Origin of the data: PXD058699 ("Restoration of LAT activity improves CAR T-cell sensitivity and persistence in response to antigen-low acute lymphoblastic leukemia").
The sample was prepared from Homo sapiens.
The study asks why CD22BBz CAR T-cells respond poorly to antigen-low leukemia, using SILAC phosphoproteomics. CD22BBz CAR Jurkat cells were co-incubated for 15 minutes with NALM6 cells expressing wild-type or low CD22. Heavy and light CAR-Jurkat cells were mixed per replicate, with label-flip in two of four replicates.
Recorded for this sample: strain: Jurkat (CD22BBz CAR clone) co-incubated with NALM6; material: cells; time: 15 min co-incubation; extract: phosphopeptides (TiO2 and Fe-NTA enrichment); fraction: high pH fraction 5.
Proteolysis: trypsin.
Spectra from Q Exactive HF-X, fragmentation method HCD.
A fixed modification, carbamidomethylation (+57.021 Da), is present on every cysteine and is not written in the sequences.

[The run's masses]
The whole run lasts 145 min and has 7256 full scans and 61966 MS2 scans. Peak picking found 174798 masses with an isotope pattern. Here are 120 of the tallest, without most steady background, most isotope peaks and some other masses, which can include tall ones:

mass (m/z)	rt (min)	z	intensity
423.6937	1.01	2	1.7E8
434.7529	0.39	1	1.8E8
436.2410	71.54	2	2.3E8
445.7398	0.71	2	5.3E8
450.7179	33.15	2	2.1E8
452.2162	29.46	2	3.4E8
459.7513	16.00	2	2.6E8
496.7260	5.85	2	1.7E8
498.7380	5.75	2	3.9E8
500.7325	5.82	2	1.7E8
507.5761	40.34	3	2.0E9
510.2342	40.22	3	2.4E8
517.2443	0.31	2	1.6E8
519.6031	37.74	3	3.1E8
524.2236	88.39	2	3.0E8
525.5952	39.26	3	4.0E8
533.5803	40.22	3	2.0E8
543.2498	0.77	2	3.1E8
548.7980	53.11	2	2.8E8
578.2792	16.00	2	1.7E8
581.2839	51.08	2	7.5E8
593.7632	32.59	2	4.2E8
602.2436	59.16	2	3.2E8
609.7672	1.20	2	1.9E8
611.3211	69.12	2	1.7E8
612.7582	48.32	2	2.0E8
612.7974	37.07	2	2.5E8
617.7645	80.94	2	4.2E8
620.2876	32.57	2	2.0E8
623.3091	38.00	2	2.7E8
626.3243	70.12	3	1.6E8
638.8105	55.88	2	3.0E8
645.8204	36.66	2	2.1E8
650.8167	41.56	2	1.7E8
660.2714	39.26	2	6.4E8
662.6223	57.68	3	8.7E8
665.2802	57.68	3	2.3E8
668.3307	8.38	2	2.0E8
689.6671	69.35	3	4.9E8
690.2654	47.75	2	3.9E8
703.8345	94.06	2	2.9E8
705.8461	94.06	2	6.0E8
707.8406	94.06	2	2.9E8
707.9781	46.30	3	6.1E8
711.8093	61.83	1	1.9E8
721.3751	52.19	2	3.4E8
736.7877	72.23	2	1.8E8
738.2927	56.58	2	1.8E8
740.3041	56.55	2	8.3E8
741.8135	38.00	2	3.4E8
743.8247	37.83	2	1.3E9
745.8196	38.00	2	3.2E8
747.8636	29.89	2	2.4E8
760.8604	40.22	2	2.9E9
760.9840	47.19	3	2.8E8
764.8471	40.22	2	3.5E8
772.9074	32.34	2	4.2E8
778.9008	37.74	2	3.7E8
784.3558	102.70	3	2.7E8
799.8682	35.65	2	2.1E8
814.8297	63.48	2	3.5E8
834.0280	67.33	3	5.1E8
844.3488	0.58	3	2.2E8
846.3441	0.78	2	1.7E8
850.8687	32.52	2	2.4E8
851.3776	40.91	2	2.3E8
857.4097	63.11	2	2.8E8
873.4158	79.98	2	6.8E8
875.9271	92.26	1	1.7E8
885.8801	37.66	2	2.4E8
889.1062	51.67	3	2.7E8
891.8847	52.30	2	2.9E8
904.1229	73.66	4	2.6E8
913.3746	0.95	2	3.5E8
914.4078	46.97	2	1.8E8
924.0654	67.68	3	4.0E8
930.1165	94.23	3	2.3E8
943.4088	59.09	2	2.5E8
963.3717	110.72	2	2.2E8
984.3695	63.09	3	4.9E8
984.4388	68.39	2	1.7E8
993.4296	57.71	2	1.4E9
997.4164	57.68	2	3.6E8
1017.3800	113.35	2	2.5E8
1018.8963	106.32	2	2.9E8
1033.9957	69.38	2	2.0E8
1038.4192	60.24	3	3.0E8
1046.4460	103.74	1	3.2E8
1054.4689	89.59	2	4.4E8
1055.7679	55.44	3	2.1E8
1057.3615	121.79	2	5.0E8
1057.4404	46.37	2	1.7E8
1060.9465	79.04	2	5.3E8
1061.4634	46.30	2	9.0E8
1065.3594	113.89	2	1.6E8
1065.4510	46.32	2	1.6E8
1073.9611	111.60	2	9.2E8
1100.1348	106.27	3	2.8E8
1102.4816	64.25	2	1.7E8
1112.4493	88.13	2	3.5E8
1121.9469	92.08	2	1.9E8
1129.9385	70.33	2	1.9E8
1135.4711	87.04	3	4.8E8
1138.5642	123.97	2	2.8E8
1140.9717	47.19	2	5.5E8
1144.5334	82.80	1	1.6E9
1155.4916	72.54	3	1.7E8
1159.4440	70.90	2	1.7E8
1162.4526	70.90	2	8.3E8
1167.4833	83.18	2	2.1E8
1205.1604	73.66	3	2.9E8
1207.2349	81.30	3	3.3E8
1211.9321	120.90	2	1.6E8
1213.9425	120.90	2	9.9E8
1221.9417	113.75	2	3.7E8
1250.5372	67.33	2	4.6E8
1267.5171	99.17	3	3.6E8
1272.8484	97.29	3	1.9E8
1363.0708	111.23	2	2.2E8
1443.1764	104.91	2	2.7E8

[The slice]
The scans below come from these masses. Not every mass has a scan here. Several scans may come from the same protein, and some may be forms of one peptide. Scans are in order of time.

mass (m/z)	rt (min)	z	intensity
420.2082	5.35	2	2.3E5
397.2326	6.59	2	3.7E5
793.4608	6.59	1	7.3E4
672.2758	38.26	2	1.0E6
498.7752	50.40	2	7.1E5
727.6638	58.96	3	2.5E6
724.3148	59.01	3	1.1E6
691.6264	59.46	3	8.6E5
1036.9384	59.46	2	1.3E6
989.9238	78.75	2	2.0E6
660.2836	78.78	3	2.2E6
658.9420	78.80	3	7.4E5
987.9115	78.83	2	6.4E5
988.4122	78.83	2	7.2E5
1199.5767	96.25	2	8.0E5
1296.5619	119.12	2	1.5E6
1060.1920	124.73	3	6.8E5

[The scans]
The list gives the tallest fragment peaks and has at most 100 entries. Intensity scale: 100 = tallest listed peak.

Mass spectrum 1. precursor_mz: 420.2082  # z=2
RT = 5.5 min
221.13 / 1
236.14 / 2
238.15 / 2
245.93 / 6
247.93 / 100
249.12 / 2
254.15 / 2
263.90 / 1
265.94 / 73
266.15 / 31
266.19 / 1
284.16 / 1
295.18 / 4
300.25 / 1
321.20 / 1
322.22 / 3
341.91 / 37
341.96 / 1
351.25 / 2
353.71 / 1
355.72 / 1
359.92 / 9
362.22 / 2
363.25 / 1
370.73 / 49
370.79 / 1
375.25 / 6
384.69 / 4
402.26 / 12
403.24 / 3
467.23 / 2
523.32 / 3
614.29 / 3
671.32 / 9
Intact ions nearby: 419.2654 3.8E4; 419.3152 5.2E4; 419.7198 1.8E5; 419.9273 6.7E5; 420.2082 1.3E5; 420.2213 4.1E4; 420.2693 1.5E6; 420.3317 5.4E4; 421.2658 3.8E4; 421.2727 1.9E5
Marked peaks: 295.18 y2; 467.23 y4; 614.29 y5; 671.32 y6; 384.69 y7++
Leading candidate: APGFGDNR[+6.0201] [probable]
From: 60 kDa heat shock protein, mitochondrial (HSPD1, P10809)

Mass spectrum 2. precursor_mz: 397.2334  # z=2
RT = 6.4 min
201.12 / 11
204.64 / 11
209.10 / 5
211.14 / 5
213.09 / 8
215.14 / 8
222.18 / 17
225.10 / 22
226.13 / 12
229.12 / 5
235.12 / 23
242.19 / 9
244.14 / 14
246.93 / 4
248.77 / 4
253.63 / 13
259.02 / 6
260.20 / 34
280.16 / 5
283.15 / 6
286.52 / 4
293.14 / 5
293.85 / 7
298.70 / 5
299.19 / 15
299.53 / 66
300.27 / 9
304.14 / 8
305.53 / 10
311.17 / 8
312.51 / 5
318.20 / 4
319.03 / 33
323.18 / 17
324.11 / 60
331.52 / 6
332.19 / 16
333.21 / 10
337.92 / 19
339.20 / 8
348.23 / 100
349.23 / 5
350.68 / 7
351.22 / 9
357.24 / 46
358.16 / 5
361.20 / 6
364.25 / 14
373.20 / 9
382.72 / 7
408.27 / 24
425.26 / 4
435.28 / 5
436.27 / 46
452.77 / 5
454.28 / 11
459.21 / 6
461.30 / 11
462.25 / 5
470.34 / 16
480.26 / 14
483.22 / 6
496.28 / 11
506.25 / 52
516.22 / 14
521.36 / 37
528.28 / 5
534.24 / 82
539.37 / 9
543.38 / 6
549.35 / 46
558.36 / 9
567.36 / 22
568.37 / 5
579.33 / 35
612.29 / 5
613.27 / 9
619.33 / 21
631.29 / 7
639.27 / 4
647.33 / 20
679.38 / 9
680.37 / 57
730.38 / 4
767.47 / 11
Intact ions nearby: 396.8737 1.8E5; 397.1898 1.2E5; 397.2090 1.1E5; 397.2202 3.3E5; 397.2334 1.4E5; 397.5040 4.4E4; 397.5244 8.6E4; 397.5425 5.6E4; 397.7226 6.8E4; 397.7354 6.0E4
Marked peaks: 222.18 y2; 351.22 y3; 480.26 y4; 579.33 y5; 680.37 y6; 215.14 b2; 333.21 y3-H2O; 462.25 y4-H2O
Leading candidate: ITVEEAK[+4.0251] [probable]
From: Nuclear receptor coactivator 7 (NCOA7, Q8NI08) (or a close relative)

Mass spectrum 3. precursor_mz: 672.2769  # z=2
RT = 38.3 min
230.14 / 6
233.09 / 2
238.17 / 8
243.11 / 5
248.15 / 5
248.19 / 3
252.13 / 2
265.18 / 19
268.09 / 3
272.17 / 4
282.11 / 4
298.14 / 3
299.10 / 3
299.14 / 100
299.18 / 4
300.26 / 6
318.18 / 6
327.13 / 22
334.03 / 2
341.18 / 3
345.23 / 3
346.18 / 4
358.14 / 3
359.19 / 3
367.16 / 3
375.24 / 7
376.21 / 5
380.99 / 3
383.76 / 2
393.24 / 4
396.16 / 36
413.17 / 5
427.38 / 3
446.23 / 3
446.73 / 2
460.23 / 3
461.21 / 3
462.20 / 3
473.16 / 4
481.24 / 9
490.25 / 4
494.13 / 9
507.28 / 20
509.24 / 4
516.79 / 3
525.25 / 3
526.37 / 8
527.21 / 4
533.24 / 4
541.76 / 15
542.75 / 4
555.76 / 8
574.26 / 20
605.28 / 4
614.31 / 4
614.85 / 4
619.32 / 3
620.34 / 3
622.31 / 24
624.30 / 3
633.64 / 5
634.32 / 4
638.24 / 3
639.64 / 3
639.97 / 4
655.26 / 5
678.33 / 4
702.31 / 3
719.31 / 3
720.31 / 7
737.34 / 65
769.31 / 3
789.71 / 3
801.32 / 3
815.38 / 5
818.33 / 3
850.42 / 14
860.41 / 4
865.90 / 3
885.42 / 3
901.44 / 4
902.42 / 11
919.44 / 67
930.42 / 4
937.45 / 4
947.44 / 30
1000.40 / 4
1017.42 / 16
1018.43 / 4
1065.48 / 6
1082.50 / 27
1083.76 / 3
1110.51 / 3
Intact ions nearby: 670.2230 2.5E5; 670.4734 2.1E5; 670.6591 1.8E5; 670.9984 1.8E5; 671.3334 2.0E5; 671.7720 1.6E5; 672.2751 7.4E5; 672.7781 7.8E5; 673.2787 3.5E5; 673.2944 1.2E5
Marked peaks: 265.18 y2; 393.24 y3; 507.28 y4; 622.31 y5; 737.34 y6; 850.42 y7; 1017.42 y8; 327.13 b2; 494.13 b3; 248.15 y2-NH3; 376.21 y3-NH3; 490.25 y4-NH3; 605.28 y5-NH3; 720.31 y6-NH3; 919.44 y8-H3PO4; 1000.40 y8-NH3; 460.23 y8-H3PO4++; 1082.50 y9-H3PO4; 541.76 y9-H3PO4++; 396.16 b3-H3PO4; 509.24 b4-H3PO4; 299.14 a2; 243.11 int(NQ); 358.14 int(DNQ); 473.16 int(DDNQ)
Leading candidate: YYS[+79.9663]IDDNQNK[+4.0251] [secure]
From: Nuclear receptor coactivator 7 (NCOA7, Q8NI08)

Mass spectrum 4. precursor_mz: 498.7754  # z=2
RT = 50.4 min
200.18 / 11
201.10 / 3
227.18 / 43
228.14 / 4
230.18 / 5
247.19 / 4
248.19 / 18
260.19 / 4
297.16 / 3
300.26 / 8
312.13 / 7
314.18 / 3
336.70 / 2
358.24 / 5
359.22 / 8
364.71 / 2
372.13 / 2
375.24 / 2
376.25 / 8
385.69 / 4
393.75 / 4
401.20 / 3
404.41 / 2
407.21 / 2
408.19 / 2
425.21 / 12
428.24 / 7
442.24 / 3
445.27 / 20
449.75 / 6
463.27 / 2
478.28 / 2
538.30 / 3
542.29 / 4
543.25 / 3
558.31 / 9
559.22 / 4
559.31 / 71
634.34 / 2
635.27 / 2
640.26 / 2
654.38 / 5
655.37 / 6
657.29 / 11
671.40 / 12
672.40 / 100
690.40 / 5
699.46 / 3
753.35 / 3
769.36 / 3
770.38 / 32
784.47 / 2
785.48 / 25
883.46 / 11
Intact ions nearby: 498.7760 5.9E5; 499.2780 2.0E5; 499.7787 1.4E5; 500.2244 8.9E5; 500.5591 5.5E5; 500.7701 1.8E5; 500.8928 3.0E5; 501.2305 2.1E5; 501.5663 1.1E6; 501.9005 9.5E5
Marked peaks: 248.19 y2; 376.25 y3; 543.25 y4; 657.29 y5; 770.38 y6; 385.69 y6++; 883.46 y7; 227.18 b2; 230.18 y2-H2O; 358.24 y3-H2O; 359.22 y3-NH3; 445.27 y4-H3PO4; 559.31 y5-H3PO4; 640.26 y5-NH3; 672.40 y6-H3PO4; 753.35 y6-NH3; 336.70 y6-H3PO4++; 785.48 y7-H3PO4; 228.14 int(IN)
Leading candidate: LLINS[+79.9663]QPK[+4.0251] [secure]
From: NOP protein chaperone 1 (NOPCHAP1, Q8N5I9)

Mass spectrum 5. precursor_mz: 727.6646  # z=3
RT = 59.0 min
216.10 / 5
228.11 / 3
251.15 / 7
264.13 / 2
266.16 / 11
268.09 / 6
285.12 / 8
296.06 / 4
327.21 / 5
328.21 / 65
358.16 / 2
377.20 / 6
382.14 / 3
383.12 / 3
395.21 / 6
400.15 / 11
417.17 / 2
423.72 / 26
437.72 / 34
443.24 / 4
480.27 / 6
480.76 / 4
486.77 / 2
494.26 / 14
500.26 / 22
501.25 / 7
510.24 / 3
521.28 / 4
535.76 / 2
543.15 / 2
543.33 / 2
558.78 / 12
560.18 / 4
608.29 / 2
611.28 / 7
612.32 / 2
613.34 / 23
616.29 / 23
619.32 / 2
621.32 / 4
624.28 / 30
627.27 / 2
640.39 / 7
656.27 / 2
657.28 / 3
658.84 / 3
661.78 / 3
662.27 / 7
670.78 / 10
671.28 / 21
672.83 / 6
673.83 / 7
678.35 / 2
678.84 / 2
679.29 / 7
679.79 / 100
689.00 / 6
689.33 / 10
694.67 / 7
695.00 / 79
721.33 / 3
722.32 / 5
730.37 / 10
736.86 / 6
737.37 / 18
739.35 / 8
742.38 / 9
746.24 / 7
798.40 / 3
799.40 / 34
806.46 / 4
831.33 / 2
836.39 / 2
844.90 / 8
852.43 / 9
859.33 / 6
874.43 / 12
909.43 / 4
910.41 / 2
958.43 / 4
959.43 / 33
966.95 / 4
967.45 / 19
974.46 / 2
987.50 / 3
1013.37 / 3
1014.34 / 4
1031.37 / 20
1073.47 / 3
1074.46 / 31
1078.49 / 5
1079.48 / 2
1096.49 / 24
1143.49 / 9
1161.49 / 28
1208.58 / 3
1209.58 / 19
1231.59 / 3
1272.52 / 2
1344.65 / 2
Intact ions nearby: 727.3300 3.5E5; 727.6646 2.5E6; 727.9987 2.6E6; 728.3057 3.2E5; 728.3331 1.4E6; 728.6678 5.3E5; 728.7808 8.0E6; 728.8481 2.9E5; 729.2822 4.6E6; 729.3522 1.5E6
Marked peaks: 266.16 y2; 395.21 y3; 510.24 y4; 611.28 y5; 739.35 y6; 852.43 y7; 967.45 y8; 1096.49 y9; 1209.58 y10; 673.83 y11++; 730.37 y12++; 844.90 y14++; 836.39 b13++; 377.20 y3-H2O; 721.33 y6-H2O; 722.32 y6-NH3; 1078.49 y9-H2O; 1079.48 y9-NH3; 624.28 b5-H3PO4; 737.37 b6-H3PO4; 874.43 b7-H3PO4; 437.72 b7-H3PO4++; 987.50 b8-H3PO4; 494.26 b8-H3PO4++; 558.78 b9-H3PO4++; 1231.59 b10-H3PO4; 616.29 b10-H3PO4++; 1344.65 b11-H3PO4; 672.83 b11-H3PO4++; 736.86 b12-H3PO4++; 909.43 b15-H3PO4++; 966.95 b16-H3PO4++; 695.00 parent-H3PO4+++; 358.16 int(LED)
Leading candidate: YS[+79.9663]R[+6.0201]NDLHLEDIQTDEDK[+4.0251] [secure]
From: Centrosomal protein of 97 kDa (CEP97, Q8IW35)

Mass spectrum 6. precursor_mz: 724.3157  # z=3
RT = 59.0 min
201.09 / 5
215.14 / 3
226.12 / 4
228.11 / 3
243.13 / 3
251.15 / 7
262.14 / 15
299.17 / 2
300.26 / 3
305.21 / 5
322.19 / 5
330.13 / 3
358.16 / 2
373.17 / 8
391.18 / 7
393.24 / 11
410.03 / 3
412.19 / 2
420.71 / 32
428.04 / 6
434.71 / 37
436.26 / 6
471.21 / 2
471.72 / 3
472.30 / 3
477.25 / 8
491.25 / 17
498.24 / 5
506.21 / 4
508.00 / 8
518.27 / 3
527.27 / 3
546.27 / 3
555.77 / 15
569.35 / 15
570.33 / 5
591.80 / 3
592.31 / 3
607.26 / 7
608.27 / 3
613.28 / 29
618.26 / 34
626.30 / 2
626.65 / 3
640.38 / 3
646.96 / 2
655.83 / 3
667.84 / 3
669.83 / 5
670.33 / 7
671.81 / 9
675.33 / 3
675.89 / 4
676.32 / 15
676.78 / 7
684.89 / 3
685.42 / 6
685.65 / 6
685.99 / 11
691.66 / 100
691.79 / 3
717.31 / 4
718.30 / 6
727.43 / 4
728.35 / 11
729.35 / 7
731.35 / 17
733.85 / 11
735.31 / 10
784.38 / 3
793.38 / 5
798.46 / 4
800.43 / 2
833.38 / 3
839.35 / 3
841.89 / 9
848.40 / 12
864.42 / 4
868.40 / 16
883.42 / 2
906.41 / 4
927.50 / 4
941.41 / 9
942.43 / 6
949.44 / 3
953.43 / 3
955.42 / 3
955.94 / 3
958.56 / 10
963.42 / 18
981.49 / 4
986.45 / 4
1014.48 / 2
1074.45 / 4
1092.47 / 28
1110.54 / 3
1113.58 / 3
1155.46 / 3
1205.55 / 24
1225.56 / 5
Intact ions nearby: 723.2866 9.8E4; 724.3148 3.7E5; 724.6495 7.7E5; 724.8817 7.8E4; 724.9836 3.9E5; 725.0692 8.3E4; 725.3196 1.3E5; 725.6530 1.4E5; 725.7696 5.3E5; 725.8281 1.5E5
Marked peaks: 262.14 y2; 391.18 y3; 506.21 y4; 607.26 y5; 735.31 y6; 848.40 y7; 963.42 y8; 1092.47 y9; 1205.55 y10; 671.81 y11++; 728.35 y12++; 833.38 b13++; 955.42 b15++; 373.17 y3-H2O; 717.31 y6-H2O; 718.30 y6-NH3; 1074.45 y9-H2O; 618.26 b5-H3PO4; 731.35 b6-H3PO4; 868.40 b7-H3PO4; 434.71 b7-H3PO4++; 981.49 b8-H3PO4; 491.25 b8-H3PO4++; 1110.54 b9-H3PO4; 555.77 b9-H3PO4++; 1225.56 b10-H3PO4; 613.28 b10-H3PO4++; 669.83 b11-H3PO4++; 733.85 b12-H3PO4++; 784.38 b13-H3PO4++; 841.89 b14-H3PO4++; 906.41 b15-H3PO4++; 691.66 parent-H3PO4+++; 215.14 int(LE-CO); 243.13 int(LE); 251.15 int(LH); 358.16 int(LED); 670.33 b11-H3PO4++ 13C
Leading candidate: YS[+79.9663]RNDLHLEDIQTDEDK [secure]
From: Centrosomal protein of 97 kDa (CEP97, Q8IW35)

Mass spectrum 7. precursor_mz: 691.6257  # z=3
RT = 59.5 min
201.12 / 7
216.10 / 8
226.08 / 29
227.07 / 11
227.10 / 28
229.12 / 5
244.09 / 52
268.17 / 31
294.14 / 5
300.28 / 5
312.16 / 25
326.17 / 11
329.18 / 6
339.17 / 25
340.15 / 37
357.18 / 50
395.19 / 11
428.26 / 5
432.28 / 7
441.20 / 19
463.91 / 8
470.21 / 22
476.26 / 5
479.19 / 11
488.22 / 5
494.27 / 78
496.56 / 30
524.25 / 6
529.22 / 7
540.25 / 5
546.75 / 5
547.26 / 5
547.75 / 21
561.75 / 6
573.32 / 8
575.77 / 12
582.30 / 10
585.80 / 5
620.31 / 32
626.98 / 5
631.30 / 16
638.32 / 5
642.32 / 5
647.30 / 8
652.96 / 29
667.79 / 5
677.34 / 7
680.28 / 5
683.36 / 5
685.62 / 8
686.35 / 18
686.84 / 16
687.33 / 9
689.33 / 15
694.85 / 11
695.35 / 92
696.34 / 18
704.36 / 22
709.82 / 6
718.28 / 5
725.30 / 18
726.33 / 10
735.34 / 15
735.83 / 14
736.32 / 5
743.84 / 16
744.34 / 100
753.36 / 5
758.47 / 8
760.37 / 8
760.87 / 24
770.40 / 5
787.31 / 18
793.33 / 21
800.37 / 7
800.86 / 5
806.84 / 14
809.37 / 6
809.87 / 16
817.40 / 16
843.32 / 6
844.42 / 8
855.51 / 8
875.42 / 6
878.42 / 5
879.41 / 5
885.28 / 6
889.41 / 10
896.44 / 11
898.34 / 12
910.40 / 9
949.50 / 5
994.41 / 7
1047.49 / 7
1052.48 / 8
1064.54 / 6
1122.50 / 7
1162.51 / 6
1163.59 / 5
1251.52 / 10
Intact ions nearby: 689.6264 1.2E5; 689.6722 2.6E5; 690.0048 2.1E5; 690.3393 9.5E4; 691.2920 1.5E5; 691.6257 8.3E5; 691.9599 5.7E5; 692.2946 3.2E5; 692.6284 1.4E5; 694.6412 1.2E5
Marked peaks: 268.17 y2; 494.27 y4; 718.28 y6; 885.28 y7; 680.28 y11++; 793.33 y13++; 244.09 b2; 357.18 b3; 488.22 b4; 476.26 y4-H2O; 620.31 y6-H3PO4; 787.31 y7-H3PO4; 1047.49 y9-H3PO4; 524.25 y9-H3PO4++; 1162.51 y10-H3PO4; 631.30 y11-H3PO4++; 744.34 y13-H3PO4++; 809.87 y14-H3PO4++; 226.08 b2-H2O; 227.07 b2-NH3; 339.17 b3-H2O; 340.15 b3-NH3; 470.21 b4-H2O; 910.40 b8-H2O; 585.80 b10-H2O++; 216.10 a2; 329.18 a3; 685.62 parent-H2O+++; 201.12 int(DI-CO); 227.10 int(PE); 229.12 int(DI); 326.17 int(PEV); 441.20 int(PEVD); 573.32 int(PEVDK[+4.0251])
Leading candidate: QDIMPEVDK[+4.0251]QS[+79.9663]GS[+79.9663]PESR[+6.0201] [secure]
From: Nuclear receptor coactivator 7 (NCOA7, Q8NI08)

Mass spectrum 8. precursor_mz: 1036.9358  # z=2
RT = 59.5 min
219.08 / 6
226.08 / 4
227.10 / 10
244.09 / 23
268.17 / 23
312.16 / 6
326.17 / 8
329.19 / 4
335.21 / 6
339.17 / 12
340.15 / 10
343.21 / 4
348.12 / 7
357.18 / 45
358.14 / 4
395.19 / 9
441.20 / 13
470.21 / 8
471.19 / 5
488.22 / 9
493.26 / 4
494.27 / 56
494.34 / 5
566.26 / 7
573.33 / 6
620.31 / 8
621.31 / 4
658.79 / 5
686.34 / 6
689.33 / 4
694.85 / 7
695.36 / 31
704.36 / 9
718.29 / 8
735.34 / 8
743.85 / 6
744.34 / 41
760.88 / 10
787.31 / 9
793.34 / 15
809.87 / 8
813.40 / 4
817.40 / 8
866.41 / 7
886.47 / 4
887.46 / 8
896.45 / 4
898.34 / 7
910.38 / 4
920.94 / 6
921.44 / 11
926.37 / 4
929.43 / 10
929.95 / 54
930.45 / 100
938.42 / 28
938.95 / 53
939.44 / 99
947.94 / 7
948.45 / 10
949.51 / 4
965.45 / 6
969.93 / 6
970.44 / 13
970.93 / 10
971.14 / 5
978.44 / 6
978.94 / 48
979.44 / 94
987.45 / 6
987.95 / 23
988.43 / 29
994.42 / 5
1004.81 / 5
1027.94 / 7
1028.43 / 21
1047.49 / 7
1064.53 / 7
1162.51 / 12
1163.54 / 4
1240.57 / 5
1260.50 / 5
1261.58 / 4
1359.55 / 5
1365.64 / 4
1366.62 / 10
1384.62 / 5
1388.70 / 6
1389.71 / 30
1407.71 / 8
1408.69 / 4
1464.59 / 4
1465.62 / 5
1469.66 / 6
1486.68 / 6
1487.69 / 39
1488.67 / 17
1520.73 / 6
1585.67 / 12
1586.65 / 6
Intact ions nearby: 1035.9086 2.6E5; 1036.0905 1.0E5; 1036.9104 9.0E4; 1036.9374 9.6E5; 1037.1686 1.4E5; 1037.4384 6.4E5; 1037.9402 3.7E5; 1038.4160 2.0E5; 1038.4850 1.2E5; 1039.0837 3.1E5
Same neutral mass as scan 7, in a different charge state and at about the same time. Shared peaks include that scan's b2, b3, b4, y2, y4, y6 and y13++.
Marked peaks: 268.17 y2; 494.27 y4; 718.29 y6; 1260.50 y10; 1359.55 y11; 1585.67 y13; 793.34 y13++; 244.09 b2; 357.18 b3; 488.22 b4; 813.40 b7; 620.31 y6-H3PO4; 787.31 y7-H3PO4; 1047.49 y9-H3PO4; 1162.51 y10-H3PO4; 1261.58 y11-H3PO4; 1487.69 y13-H3PO4; 744.34 y13-H3PO4++; 809.87 y14-H3PO4++; 866.41 y15-H3PO4++; 226.08 b2-H2O; 339.17 b3-H2O; 340.15 b3-NH3; 470.21 b4-H2O; 471.19 b4-NH3; 910.38 b8-H2O; 987.95 parent-H3PO4++; 1027.94 parent-H2O++; 1028.43 parent-NH3++; 326.17 int(PEV); 441.20 int(PEVD)
Leading candidate: QDIMPEVDK[+4.0251]QS[+79.9663]GS[+79.9663]PESR[+6.0201] [secure]
From: Nuclear receptor coactivator 7 (NCOA7, Q8NI08)

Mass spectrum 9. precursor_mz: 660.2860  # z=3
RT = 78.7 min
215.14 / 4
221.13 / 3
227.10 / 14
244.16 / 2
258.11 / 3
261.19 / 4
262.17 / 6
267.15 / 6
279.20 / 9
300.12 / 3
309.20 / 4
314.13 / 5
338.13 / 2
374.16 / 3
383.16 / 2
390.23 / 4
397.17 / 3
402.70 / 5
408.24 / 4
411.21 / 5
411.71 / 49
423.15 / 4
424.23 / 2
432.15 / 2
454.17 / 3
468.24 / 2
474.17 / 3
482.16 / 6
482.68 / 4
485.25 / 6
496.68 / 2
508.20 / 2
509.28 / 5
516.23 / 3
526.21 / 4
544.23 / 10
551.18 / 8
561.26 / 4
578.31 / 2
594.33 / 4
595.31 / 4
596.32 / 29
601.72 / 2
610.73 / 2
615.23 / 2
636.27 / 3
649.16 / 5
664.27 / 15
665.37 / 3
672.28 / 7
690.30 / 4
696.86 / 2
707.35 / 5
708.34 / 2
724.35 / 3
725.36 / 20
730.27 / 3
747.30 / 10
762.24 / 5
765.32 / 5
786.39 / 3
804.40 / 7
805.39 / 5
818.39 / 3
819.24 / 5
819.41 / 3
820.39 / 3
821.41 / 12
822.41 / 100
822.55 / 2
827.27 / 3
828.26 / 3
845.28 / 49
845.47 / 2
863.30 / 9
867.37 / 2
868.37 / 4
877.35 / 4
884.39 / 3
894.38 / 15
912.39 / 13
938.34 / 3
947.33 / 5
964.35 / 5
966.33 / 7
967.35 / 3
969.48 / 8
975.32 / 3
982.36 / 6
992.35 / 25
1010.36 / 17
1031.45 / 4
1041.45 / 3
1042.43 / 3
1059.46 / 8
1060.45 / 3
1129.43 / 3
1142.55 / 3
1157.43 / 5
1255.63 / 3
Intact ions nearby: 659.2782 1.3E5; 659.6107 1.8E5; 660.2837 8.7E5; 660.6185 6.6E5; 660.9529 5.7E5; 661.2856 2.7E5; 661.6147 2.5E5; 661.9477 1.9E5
Marked peaks: 279.20 y2; 408.24 y3; 509.28 y4; 596.32 y5; 725.36 y6; 822.41 y7; 411.71 y7++; 969.48 y8; 485.25 y8++; 482.16 b4; 649.16 b5; 762.24 b6; 863.30 b7; 432.15 b7++; 1010.36 b8; 1157.43 b9; 261.19 y2-H2O; 262.17 y2-NH3; 390.23 y3-H2O; 578.31 y5-H2O; 707.35 y6-H2O; 708.34 y6-NH3; 804.40 y7-H2O; 805.39 y7-NH3; 402.70 y7-H2O++; 551.18 b5-H3PO4; 664.27 b6-H3PO4; 765.32 b7-H3PO4; 845.28 b7-H2O; 383.16 b7-H3PO4++; 423.15 b7-H2O++; 912.39 b8-H3PO4; 992.35 b8-H2O; 496.68 b8-H2O++; 1059.46 b9-H3PO4; 454.17 a4; 982.36 a8; 1129.43 a9; 215.14 int(LT); 227.10 int(PE); 258.11 int(EQ); 314.13 int(PES); 544.23 int(PESTE); 672.28 int(PESTEQ)
Leading candidate: DDNHS[+79.9663]LTFFPESTEQK[+4.0251] [secure]
From: Centrosomal protein of 97 kDa (CEP97, Q8IW35)

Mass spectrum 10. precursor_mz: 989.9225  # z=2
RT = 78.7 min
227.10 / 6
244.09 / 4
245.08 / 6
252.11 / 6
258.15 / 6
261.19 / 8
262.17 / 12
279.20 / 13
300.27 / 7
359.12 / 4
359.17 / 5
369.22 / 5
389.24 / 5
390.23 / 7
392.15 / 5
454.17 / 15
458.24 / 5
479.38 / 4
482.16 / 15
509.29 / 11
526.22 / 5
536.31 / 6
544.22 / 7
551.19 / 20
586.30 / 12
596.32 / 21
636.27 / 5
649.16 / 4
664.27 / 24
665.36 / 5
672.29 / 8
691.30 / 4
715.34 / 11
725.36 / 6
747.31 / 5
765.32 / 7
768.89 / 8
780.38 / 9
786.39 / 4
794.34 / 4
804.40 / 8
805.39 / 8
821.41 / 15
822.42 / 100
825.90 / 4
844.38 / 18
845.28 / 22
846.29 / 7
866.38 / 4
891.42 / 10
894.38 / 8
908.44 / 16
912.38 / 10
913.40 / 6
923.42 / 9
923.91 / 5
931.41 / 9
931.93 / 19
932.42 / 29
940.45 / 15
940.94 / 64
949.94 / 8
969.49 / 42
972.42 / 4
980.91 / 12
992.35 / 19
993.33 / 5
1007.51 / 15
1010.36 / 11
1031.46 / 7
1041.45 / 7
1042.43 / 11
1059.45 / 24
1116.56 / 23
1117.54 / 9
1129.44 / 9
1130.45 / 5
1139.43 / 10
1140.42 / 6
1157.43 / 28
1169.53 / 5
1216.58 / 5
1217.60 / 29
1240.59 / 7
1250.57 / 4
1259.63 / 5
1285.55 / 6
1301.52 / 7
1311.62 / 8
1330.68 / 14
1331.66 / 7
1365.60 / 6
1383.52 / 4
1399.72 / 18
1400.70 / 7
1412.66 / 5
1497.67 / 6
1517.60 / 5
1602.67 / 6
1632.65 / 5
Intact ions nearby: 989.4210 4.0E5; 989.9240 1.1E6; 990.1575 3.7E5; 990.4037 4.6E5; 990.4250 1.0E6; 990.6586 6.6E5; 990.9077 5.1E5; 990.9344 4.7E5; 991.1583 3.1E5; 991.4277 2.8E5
Same neutral mass as scan 9, at another charge and at about the same time. Recurring here: scan 9's b8, b9, y2, y4, y5, y6, y7 and y8.
Marked peaks: 279.20 y2; 509.29 y4; 596.32 y5; 725.36 y6; 822.42 y7; 969.49 y8; 1116.56 y9; 1217.60 y10; 1330.68 y11; 1497.67 y12; 482.16 b4; 649.16 b5; 1010.36 b8; 1157.43 b9; 1383.52 b11; 261.19 y2-H2O; 262.17 y2-NH3; 390.23 y3-H2O; 804.40 y7-H2O; 805.39 y7-NH3; 1399.72 y12-H3PO4; 768.89 y13-H3PO4++; 825.90 y14-H3PO4++; 866.38 y14-NH3++; 551.19 b5-H3PO4; 664.27 b6-H3PO4; 765.32 b7-H3PO4; 845.28 b7-H2O; 912.38 b8-H3PO4; 992.35 b8-H2O; 993.33 b8-NH3; 1059.45 b9-H3PO4; 1139.43 b9-H2O; 1140.42 b9-NH3; 1285.55 b11-H3PO4; 1602.67 b14-H3PO4; 454.17 a4; 1129.44 a9; 940.94 parent-H3PO4++; 980.91 parent-H2O++; 227.10 int(PE); 252.11 int(NH); 544.22 int(PESTE); 672.29 int(PESTEQ)
Leading candidate: DDNHS[+79.9663]LTFFPESTEQK[+4.0251] [secure]
From: Centrosomal protein of 97 kDa (CEP97, Q8IW35)

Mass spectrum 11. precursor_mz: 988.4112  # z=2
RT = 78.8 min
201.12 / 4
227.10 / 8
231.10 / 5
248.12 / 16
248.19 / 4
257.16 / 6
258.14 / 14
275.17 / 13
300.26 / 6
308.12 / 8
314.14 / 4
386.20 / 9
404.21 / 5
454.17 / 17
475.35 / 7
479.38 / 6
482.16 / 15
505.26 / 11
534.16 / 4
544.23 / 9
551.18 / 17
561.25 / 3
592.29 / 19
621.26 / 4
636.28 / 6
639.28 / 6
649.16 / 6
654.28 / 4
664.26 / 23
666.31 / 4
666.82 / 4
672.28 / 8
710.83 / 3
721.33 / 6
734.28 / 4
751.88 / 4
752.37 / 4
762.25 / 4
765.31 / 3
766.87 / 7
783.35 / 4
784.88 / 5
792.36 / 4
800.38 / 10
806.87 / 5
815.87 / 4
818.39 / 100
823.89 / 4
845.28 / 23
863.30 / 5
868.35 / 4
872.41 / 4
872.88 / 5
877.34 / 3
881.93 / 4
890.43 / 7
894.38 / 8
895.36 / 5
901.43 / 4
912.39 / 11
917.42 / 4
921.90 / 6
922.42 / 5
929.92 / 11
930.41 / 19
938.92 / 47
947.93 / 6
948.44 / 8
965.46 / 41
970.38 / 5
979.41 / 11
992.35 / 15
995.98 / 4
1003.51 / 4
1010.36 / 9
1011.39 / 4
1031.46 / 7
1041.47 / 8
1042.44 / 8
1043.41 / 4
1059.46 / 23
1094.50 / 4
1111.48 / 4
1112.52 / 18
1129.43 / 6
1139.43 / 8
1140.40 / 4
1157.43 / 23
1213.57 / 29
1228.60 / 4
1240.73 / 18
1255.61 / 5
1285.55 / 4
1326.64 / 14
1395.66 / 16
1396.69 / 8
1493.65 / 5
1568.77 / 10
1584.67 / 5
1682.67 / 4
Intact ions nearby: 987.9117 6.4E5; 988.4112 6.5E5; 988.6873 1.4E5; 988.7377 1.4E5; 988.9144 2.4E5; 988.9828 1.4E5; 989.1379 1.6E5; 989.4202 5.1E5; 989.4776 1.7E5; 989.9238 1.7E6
Marked peaks: 275.17 y2; 404.21 y3; 505.26 y4; 592.29 y5; 721.33 y6; 818.39 y7; 965.46 y8; 1112.52 y9; 1213.57 y10; 1326.64 y11; 1493.65 y12; 815.87 y13++; 872.88 y14++; 930.41 y15++; 482.16 b4; 649.16 b5; 762.25 b6; 863.30 b7; 1010.36 b8; 1157.43 b9; 257.16 y2-H2O; 258.14 y2-NH3; 386.20 y3-H2O; 800.38 y7-H2O; 948.44 y8-NH3; 1094.50 y9-H2O; 1395.66 y12-H3PO4; 766.87 y13-H3PO4++; 806.87 y13-H2O++; 823.89 y14-H3PO4++; 551.18 b5-H3PO4; 664.26 b6-H3PO4; 765.31 b7-H3PO4; 845.28 b7-H2O; 912.39 b8-H3PO4; 992.35 b8-H2O; 1059.46 b9-H3PO4; 1139.43 b9-H2O; 1140.40 b9-NH3; 1285.55 b11-H3PO4; 454.17 a4; 938.92 parent-H3PO4++; 979.41 parent-NH3++; 227.10 int(PE); 231.10 int(TE); 314.14 int(PES); 544.23 int(PESTE); 672.28 int(PESTEQ)
Leading candidate: DDNHS[+79.9663]LTFFPESTEQK with an M+1 precursor [secure]
From: Centrosomal protein of 97 kDa (CEP97, Q8IW35)

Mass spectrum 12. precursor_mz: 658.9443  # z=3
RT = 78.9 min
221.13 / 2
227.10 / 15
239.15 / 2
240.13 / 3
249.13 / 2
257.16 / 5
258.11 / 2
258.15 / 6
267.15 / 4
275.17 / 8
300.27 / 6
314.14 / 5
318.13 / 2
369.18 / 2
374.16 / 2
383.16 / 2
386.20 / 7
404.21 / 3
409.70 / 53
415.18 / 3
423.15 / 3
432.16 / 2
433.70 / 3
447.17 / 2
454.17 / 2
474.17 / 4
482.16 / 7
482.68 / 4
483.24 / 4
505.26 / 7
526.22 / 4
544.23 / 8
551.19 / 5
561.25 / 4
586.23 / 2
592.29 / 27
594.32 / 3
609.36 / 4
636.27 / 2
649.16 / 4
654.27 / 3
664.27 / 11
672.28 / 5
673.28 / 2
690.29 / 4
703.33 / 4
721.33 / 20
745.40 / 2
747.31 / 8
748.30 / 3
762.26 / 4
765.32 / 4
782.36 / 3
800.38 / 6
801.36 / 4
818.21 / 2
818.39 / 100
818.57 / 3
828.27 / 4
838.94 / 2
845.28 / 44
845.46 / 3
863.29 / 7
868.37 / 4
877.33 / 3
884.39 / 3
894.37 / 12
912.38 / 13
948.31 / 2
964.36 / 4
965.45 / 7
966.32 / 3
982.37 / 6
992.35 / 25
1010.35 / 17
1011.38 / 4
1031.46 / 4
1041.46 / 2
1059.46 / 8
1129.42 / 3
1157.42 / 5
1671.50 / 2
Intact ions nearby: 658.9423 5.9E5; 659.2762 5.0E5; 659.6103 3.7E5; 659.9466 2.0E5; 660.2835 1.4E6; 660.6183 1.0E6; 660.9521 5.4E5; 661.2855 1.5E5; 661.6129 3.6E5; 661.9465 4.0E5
Against scan 10, the neutral mass is about 4.02 Da lighter. Shared peaks include scan 10's b4, b5, b8 and b9. Moved by the same mass: scan 10's y2 to 275.17, y4 to 505.26, y5 to 592.29, y6 to 721.33, y7 to 818.39.
Marked peaks: 275.17 y2; 404.21 y3; 505.26 y4; 592.29 y5; 721.33 y6; 818.39 y7; 409.70 y7++; 965.45 y8; 483.24 y8++; 482.16 b4; 649.16 b5; 762.26 b6; 863.29 b7; 432.16 b7++; 1010.35 b8; 1157.42 b9; 257.16 y2-H2O; 258.15 y2-NH3; 386.20 y3-H2O; 703.33 y6-H2O; 800.38 y7-H2O; 801.36 y7-NH3; 551.19 b5-H3PO4; 664.27 b6-H3PO4; 765.32 b7-H3PO4; 845.28 b7-H2O; 383.16 b7-H3PO4++; 423.15 b7-H2O++; 912.38 b8-H3PO4; 992.35 b8-H2O; 1059.46 b9-H3PO4; 454.17 a4; 982.37 a8; 221.13 int(TF-CO); 227.10 int(PE); 249.13 int(TF); 258.11 int(EQ); 314.14 int(PES); 415.18 int(PEST); 544.23 int(PESTE); 672.28 int(PESTEQ)
Leading candidate: DDNHS[+79.9663]LTFFPESTEQK [secure]
From: Centrosomal protein of 97 kDa (CEP97, Q8IW35)

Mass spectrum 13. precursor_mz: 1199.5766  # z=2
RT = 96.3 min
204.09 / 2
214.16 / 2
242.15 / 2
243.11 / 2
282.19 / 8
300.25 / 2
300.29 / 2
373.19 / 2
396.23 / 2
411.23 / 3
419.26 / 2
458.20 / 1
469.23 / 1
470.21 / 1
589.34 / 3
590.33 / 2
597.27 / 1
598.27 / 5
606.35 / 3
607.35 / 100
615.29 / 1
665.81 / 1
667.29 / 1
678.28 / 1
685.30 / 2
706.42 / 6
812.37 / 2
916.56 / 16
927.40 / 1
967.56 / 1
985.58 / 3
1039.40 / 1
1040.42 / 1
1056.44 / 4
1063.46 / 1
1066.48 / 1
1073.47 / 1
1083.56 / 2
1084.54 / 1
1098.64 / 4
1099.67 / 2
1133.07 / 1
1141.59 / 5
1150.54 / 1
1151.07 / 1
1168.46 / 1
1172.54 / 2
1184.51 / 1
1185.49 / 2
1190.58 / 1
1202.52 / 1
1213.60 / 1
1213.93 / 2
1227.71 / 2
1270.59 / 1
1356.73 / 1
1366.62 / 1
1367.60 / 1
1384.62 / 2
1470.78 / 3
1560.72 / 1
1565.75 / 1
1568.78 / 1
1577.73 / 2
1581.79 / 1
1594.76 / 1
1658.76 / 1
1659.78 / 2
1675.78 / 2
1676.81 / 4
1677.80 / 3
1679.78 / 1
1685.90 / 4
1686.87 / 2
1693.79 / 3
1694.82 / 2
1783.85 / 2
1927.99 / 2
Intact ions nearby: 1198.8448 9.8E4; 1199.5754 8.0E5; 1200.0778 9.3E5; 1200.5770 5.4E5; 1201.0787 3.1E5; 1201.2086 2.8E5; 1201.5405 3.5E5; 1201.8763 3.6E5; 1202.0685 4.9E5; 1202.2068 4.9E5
Marked peaks: 282.19 y2; 411.23 y3; 607.35 y5; 706.42 y6; 916.56 y8; 1083.56 y9; 1568.78 y13; 1783.85 y15; 242.15 b2; 373.19 b3; 615.29 b5; 1073.47 b9; 1202.52 b10; 589.34 y5-H2O; 590.33 y5-NH3; 985.58 y9-H3PO4; 1227.71 y11-H3PO4; 1356.73 y12-H3PO4; 1470.78 y13-H3PO4; 1679.78 y14-NH3; 1685.90 y15-H3PO4; 1927.99 y17-H3PO4; 469.23 b4-H2O; 470.21 b4-NH3; 597.27 b5-H2O; 598.27 b5-NH3; 685.30 b6-NH3; 812.37 b7-H2O; 927.40 b8-NH3; 1056.44 b9-NH3; 1184.51 b10-H2O; 1185.49 b10-NH3; 1384.62 b12-H3PO4; 1594.76 b14-H3PO4; 214.16 a2; 1190.58 parent-H2O++; 243.11 int(NQ)
Leading candidate: QLMNQSQNEELS[+79.9663]PLVPVETR[+6.0201] [secure]
From: Centrosomal protein of 97 kDa (CEP97, Q8IW35)

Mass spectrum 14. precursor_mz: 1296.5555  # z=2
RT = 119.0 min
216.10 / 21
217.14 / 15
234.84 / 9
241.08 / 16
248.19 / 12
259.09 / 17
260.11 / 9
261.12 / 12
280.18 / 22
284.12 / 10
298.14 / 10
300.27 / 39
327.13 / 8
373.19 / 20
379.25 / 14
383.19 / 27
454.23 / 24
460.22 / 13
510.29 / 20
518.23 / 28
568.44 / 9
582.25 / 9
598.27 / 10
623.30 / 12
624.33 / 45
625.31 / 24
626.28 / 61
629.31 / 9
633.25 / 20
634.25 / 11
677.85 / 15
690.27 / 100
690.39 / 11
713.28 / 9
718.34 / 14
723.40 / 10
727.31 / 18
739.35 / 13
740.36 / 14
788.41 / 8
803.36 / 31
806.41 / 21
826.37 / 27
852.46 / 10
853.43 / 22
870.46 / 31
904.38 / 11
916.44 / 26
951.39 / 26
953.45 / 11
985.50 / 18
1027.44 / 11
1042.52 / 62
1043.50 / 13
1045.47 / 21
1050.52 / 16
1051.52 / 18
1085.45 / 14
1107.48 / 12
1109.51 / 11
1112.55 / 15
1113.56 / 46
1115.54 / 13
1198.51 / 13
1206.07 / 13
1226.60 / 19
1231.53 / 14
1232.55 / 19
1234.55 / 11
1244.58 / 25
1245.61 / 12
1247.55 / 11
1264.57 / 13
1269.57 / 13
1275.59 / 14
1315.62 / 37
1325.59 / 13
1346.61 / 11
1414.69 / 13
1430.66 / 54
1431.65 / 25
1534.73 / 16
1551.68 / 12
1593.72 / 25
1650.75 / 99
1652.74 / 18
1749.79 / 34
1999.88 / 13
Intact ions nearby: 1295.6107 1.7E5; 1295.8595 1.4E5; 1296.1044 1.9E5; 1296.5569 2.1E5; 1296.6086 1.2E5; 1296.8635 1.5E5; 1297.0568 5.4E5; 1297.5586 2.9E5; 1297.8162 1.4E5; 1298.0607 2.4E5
Marked peaks: 280.18 y2; 379.25 y3; 510.29 y4; 624.33 y5; 723.40 y6; 870.46 y7; 985.50 y8; 1042.52 y9; 1113.56 y10; 1244.58 y11; 1315.62 y12; 1430.66 y13; 1593.72 y14; 1650.75 y15; 1749.79 y16; 373.19 b3; 460.22 b4; 852.46 y7-H2O; 853.43 y7-NH3; 1226.60 y11-H2O; 217.14 a2; 1247.55 parent-H3PO4++; 260.11 int(MAG)
Leading candidate: IMQSS[+79.9663]SEVGYDAMAGDFVNMVEK[+4.0251] [uncertain]; else IMQSSS[+79.9663]EVGYDAMAGDFVNMVEK[+4.0251] [uncertain]; else IMQS[+79.9663]SSEVGYDAMAGDFVNMVEK[+4.0251] [outside chance]
The site of the modification is ambiguous.
From: 60 kDa heat shock protein, mitochondrial (HSPD1, P10809)

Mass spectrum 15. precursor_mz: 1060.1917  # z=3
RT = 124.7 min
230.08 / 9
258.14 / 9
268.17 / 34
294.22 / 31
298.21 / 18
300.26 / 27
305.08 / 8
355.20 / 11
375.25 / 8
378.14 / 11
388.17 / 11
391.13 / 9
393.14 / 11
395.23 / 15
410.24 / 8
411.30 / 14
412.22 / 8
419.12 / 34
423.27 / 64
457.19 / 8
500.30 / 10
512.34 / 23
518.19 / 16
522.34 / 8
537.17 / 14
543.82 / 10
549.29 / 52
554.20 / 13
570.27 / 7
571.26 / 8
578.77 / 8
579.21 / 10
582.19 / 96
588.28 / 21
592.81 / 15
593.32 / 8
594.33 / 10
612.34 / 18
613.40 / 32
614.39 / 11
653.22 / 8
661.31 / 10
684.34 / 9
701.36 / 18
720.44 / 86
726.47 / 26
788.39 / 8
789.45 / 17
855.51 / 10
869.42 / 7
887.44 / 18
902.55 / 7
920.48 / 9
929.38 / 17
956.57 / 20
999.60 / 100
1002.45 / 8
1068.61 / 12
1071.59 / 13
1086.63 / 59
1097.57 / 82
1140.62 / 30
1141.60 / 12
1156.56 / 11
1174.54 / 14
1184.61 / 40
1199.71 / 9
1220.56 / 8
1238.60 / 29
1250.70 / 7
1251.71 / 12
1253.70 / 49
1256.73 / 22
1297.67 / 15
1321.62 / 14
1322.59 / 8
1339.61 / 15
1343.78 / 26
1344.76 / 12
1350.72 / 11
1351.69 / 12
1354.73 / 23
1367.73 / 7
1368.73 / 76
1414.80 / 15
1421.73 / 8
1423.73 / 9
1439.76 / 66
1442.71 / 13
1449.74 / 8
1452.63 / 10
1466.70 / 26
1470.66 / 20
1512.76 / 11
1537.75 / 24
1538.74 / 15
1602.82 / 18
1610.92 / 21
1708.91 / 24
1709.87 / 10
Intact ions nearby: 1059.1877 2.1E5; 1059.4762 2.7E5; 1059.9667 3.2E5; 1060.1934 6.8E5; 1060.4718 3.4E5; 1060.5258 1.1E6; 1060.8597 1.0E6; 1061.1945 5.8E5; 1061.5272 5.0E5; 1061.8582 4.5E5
Marked peaks: 294.22 y2; 423.27 y3; 522.34 y4; 720.44 y6; 887.44 y7; 1097.57 y9; 549.29 y9++; 1184.61 y10; 592.81 y10++; 1297.67 y11; 1354.73 y12; 1512.76 y14; 1708.91 y16; 920.48 y17++; 388.17 b3; 588.28 b5; 701.36 b6; 788.39 b7; 1339.61 b12; 1470.66 b13; 789.45 y7-H3PO4; 869.42 y7-H2O; 395.23 y7-H3PO4++; 902.55 y8-H3PO4; 999.60 y9-H3PO4; 500.30 y9-H3PO4++; 1086.63 y10-H3PO4; 543.82 y10-H3PO4++; 1199.71 y11-H3PO4; 1256.73 y12-H3PO4; 1343.78 y13-H3PO4; 1423.73 y13-H2O; 1414.80 y14-H3PO4; 1610.92 y16-H3PO4; 457.19 b4-H2O; 570.27 b5-H2O; 571.26 b5-NH3; 684.34 b6-NH3; 1174.54 b11-H2O; 1321.62 b12-H2O; 1322.59 b12-NH3; 1452.63 b13-H2O; 258.14 int(VAS); 268.17 int(PVA); 355.20 int(PVAS); 378.14 int(PLS[+79.9663]); 412.22 int(PVASG)
Leading candidate: LNCSLLSSESTFMPVASGLSPLS[+79.9663]PTVELR[+6.0201] [secure]
From: Centrosomal protein of 97 kDa (CEP97, Q8IW35)

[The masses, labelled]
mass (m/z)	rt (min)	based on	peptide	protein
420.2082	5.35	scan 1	APGFGDNR[+6.0201]	HSPD1
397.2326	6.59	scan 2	ITVEEAK[+4.0251]	NCOA7 (or a close relative)
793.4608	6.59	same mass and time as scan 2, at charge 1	ITVEEAK[+4.0251]	NCOA7 (or a close relative)
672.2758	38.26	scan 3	YYS[+79.9663]IDDNQNK[+4.0251]	NCOA7
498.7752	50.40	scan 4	LLINS[+79.9663]QPK[+4.0251]	NOPCHAP1
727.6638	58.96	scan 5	YS[+79.9663]R[+6.0201]NDLHLEDIQTDEDK[+4.0251]	CEP97
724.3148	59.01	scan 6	YS[+79.9663]RNDLHLEDIQTDEDK	CEP97
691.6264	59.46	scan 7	QDIMPEVDK[+4.0251]QS[+79.9663]GS[+79.9663]PESR[+6.0201]	NCOA7
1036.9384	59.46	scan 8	QDIMPEVDK[+4.0251]QS[+79.9663]GS[+79.9663]PESR[+6.0201]	NCOA7
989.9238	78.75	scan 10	DDNHS[+79.9663]LTFFPESTEQK[+4.0251]	CEP97
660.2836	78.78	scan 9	DDNHS[+79.9663]LTFFPESTEQK[+4.0251]	CEP97
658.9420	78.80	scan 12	DDNHS[+79.9663]LTFFPESTEQK	CEP97
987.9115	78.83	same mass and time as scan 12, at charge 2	DDNHS[+79.9663]LTFFPESTEQK	CEP97
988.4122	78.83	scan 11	DDNHS[+79.9663]LTFFPESTEQK with an M+1 precursor	CEP97
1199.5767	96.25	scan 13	QLMNQSQNEELS[+79.9663]PLVPVETR[+6.0201]	CEP97
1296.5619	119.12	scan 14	IMQSS[+79.9663]SEVGYDAMAGDFVNMVEK[+4.0251] (site uncertain)	HSPD1
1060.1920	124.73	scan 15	LNCSLLSSESTFMPVASGLSPLS[+79.9663]PTVELR[+6.0201]	CEP97

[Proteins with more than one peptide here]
- Scans 1 and 14: 2 peptides of 60 kDa heat shock protein, mitochondrial (HSPD1, P10809). These scans cover residues 302-309 and 494-516 of its 573 residues.
- Scans 2, 3, 7 and 8: 3 peptides of Nuclear receptor coactivator 7 (NCOA7, Q8NI08). These scans cover residues 87-96, 490-506 and 750-756 of its 942 residues. 1 of the peptides could also come from a close relative.
- Scans 5, 6, 9, 10, 11, 12, 13 and 15: 4 peptides of Centrosomal protein of 97 kDa (CEP97, Q8IW35). These scans cover residues 303-322, 377-422 and 496-511 of its 865 residues.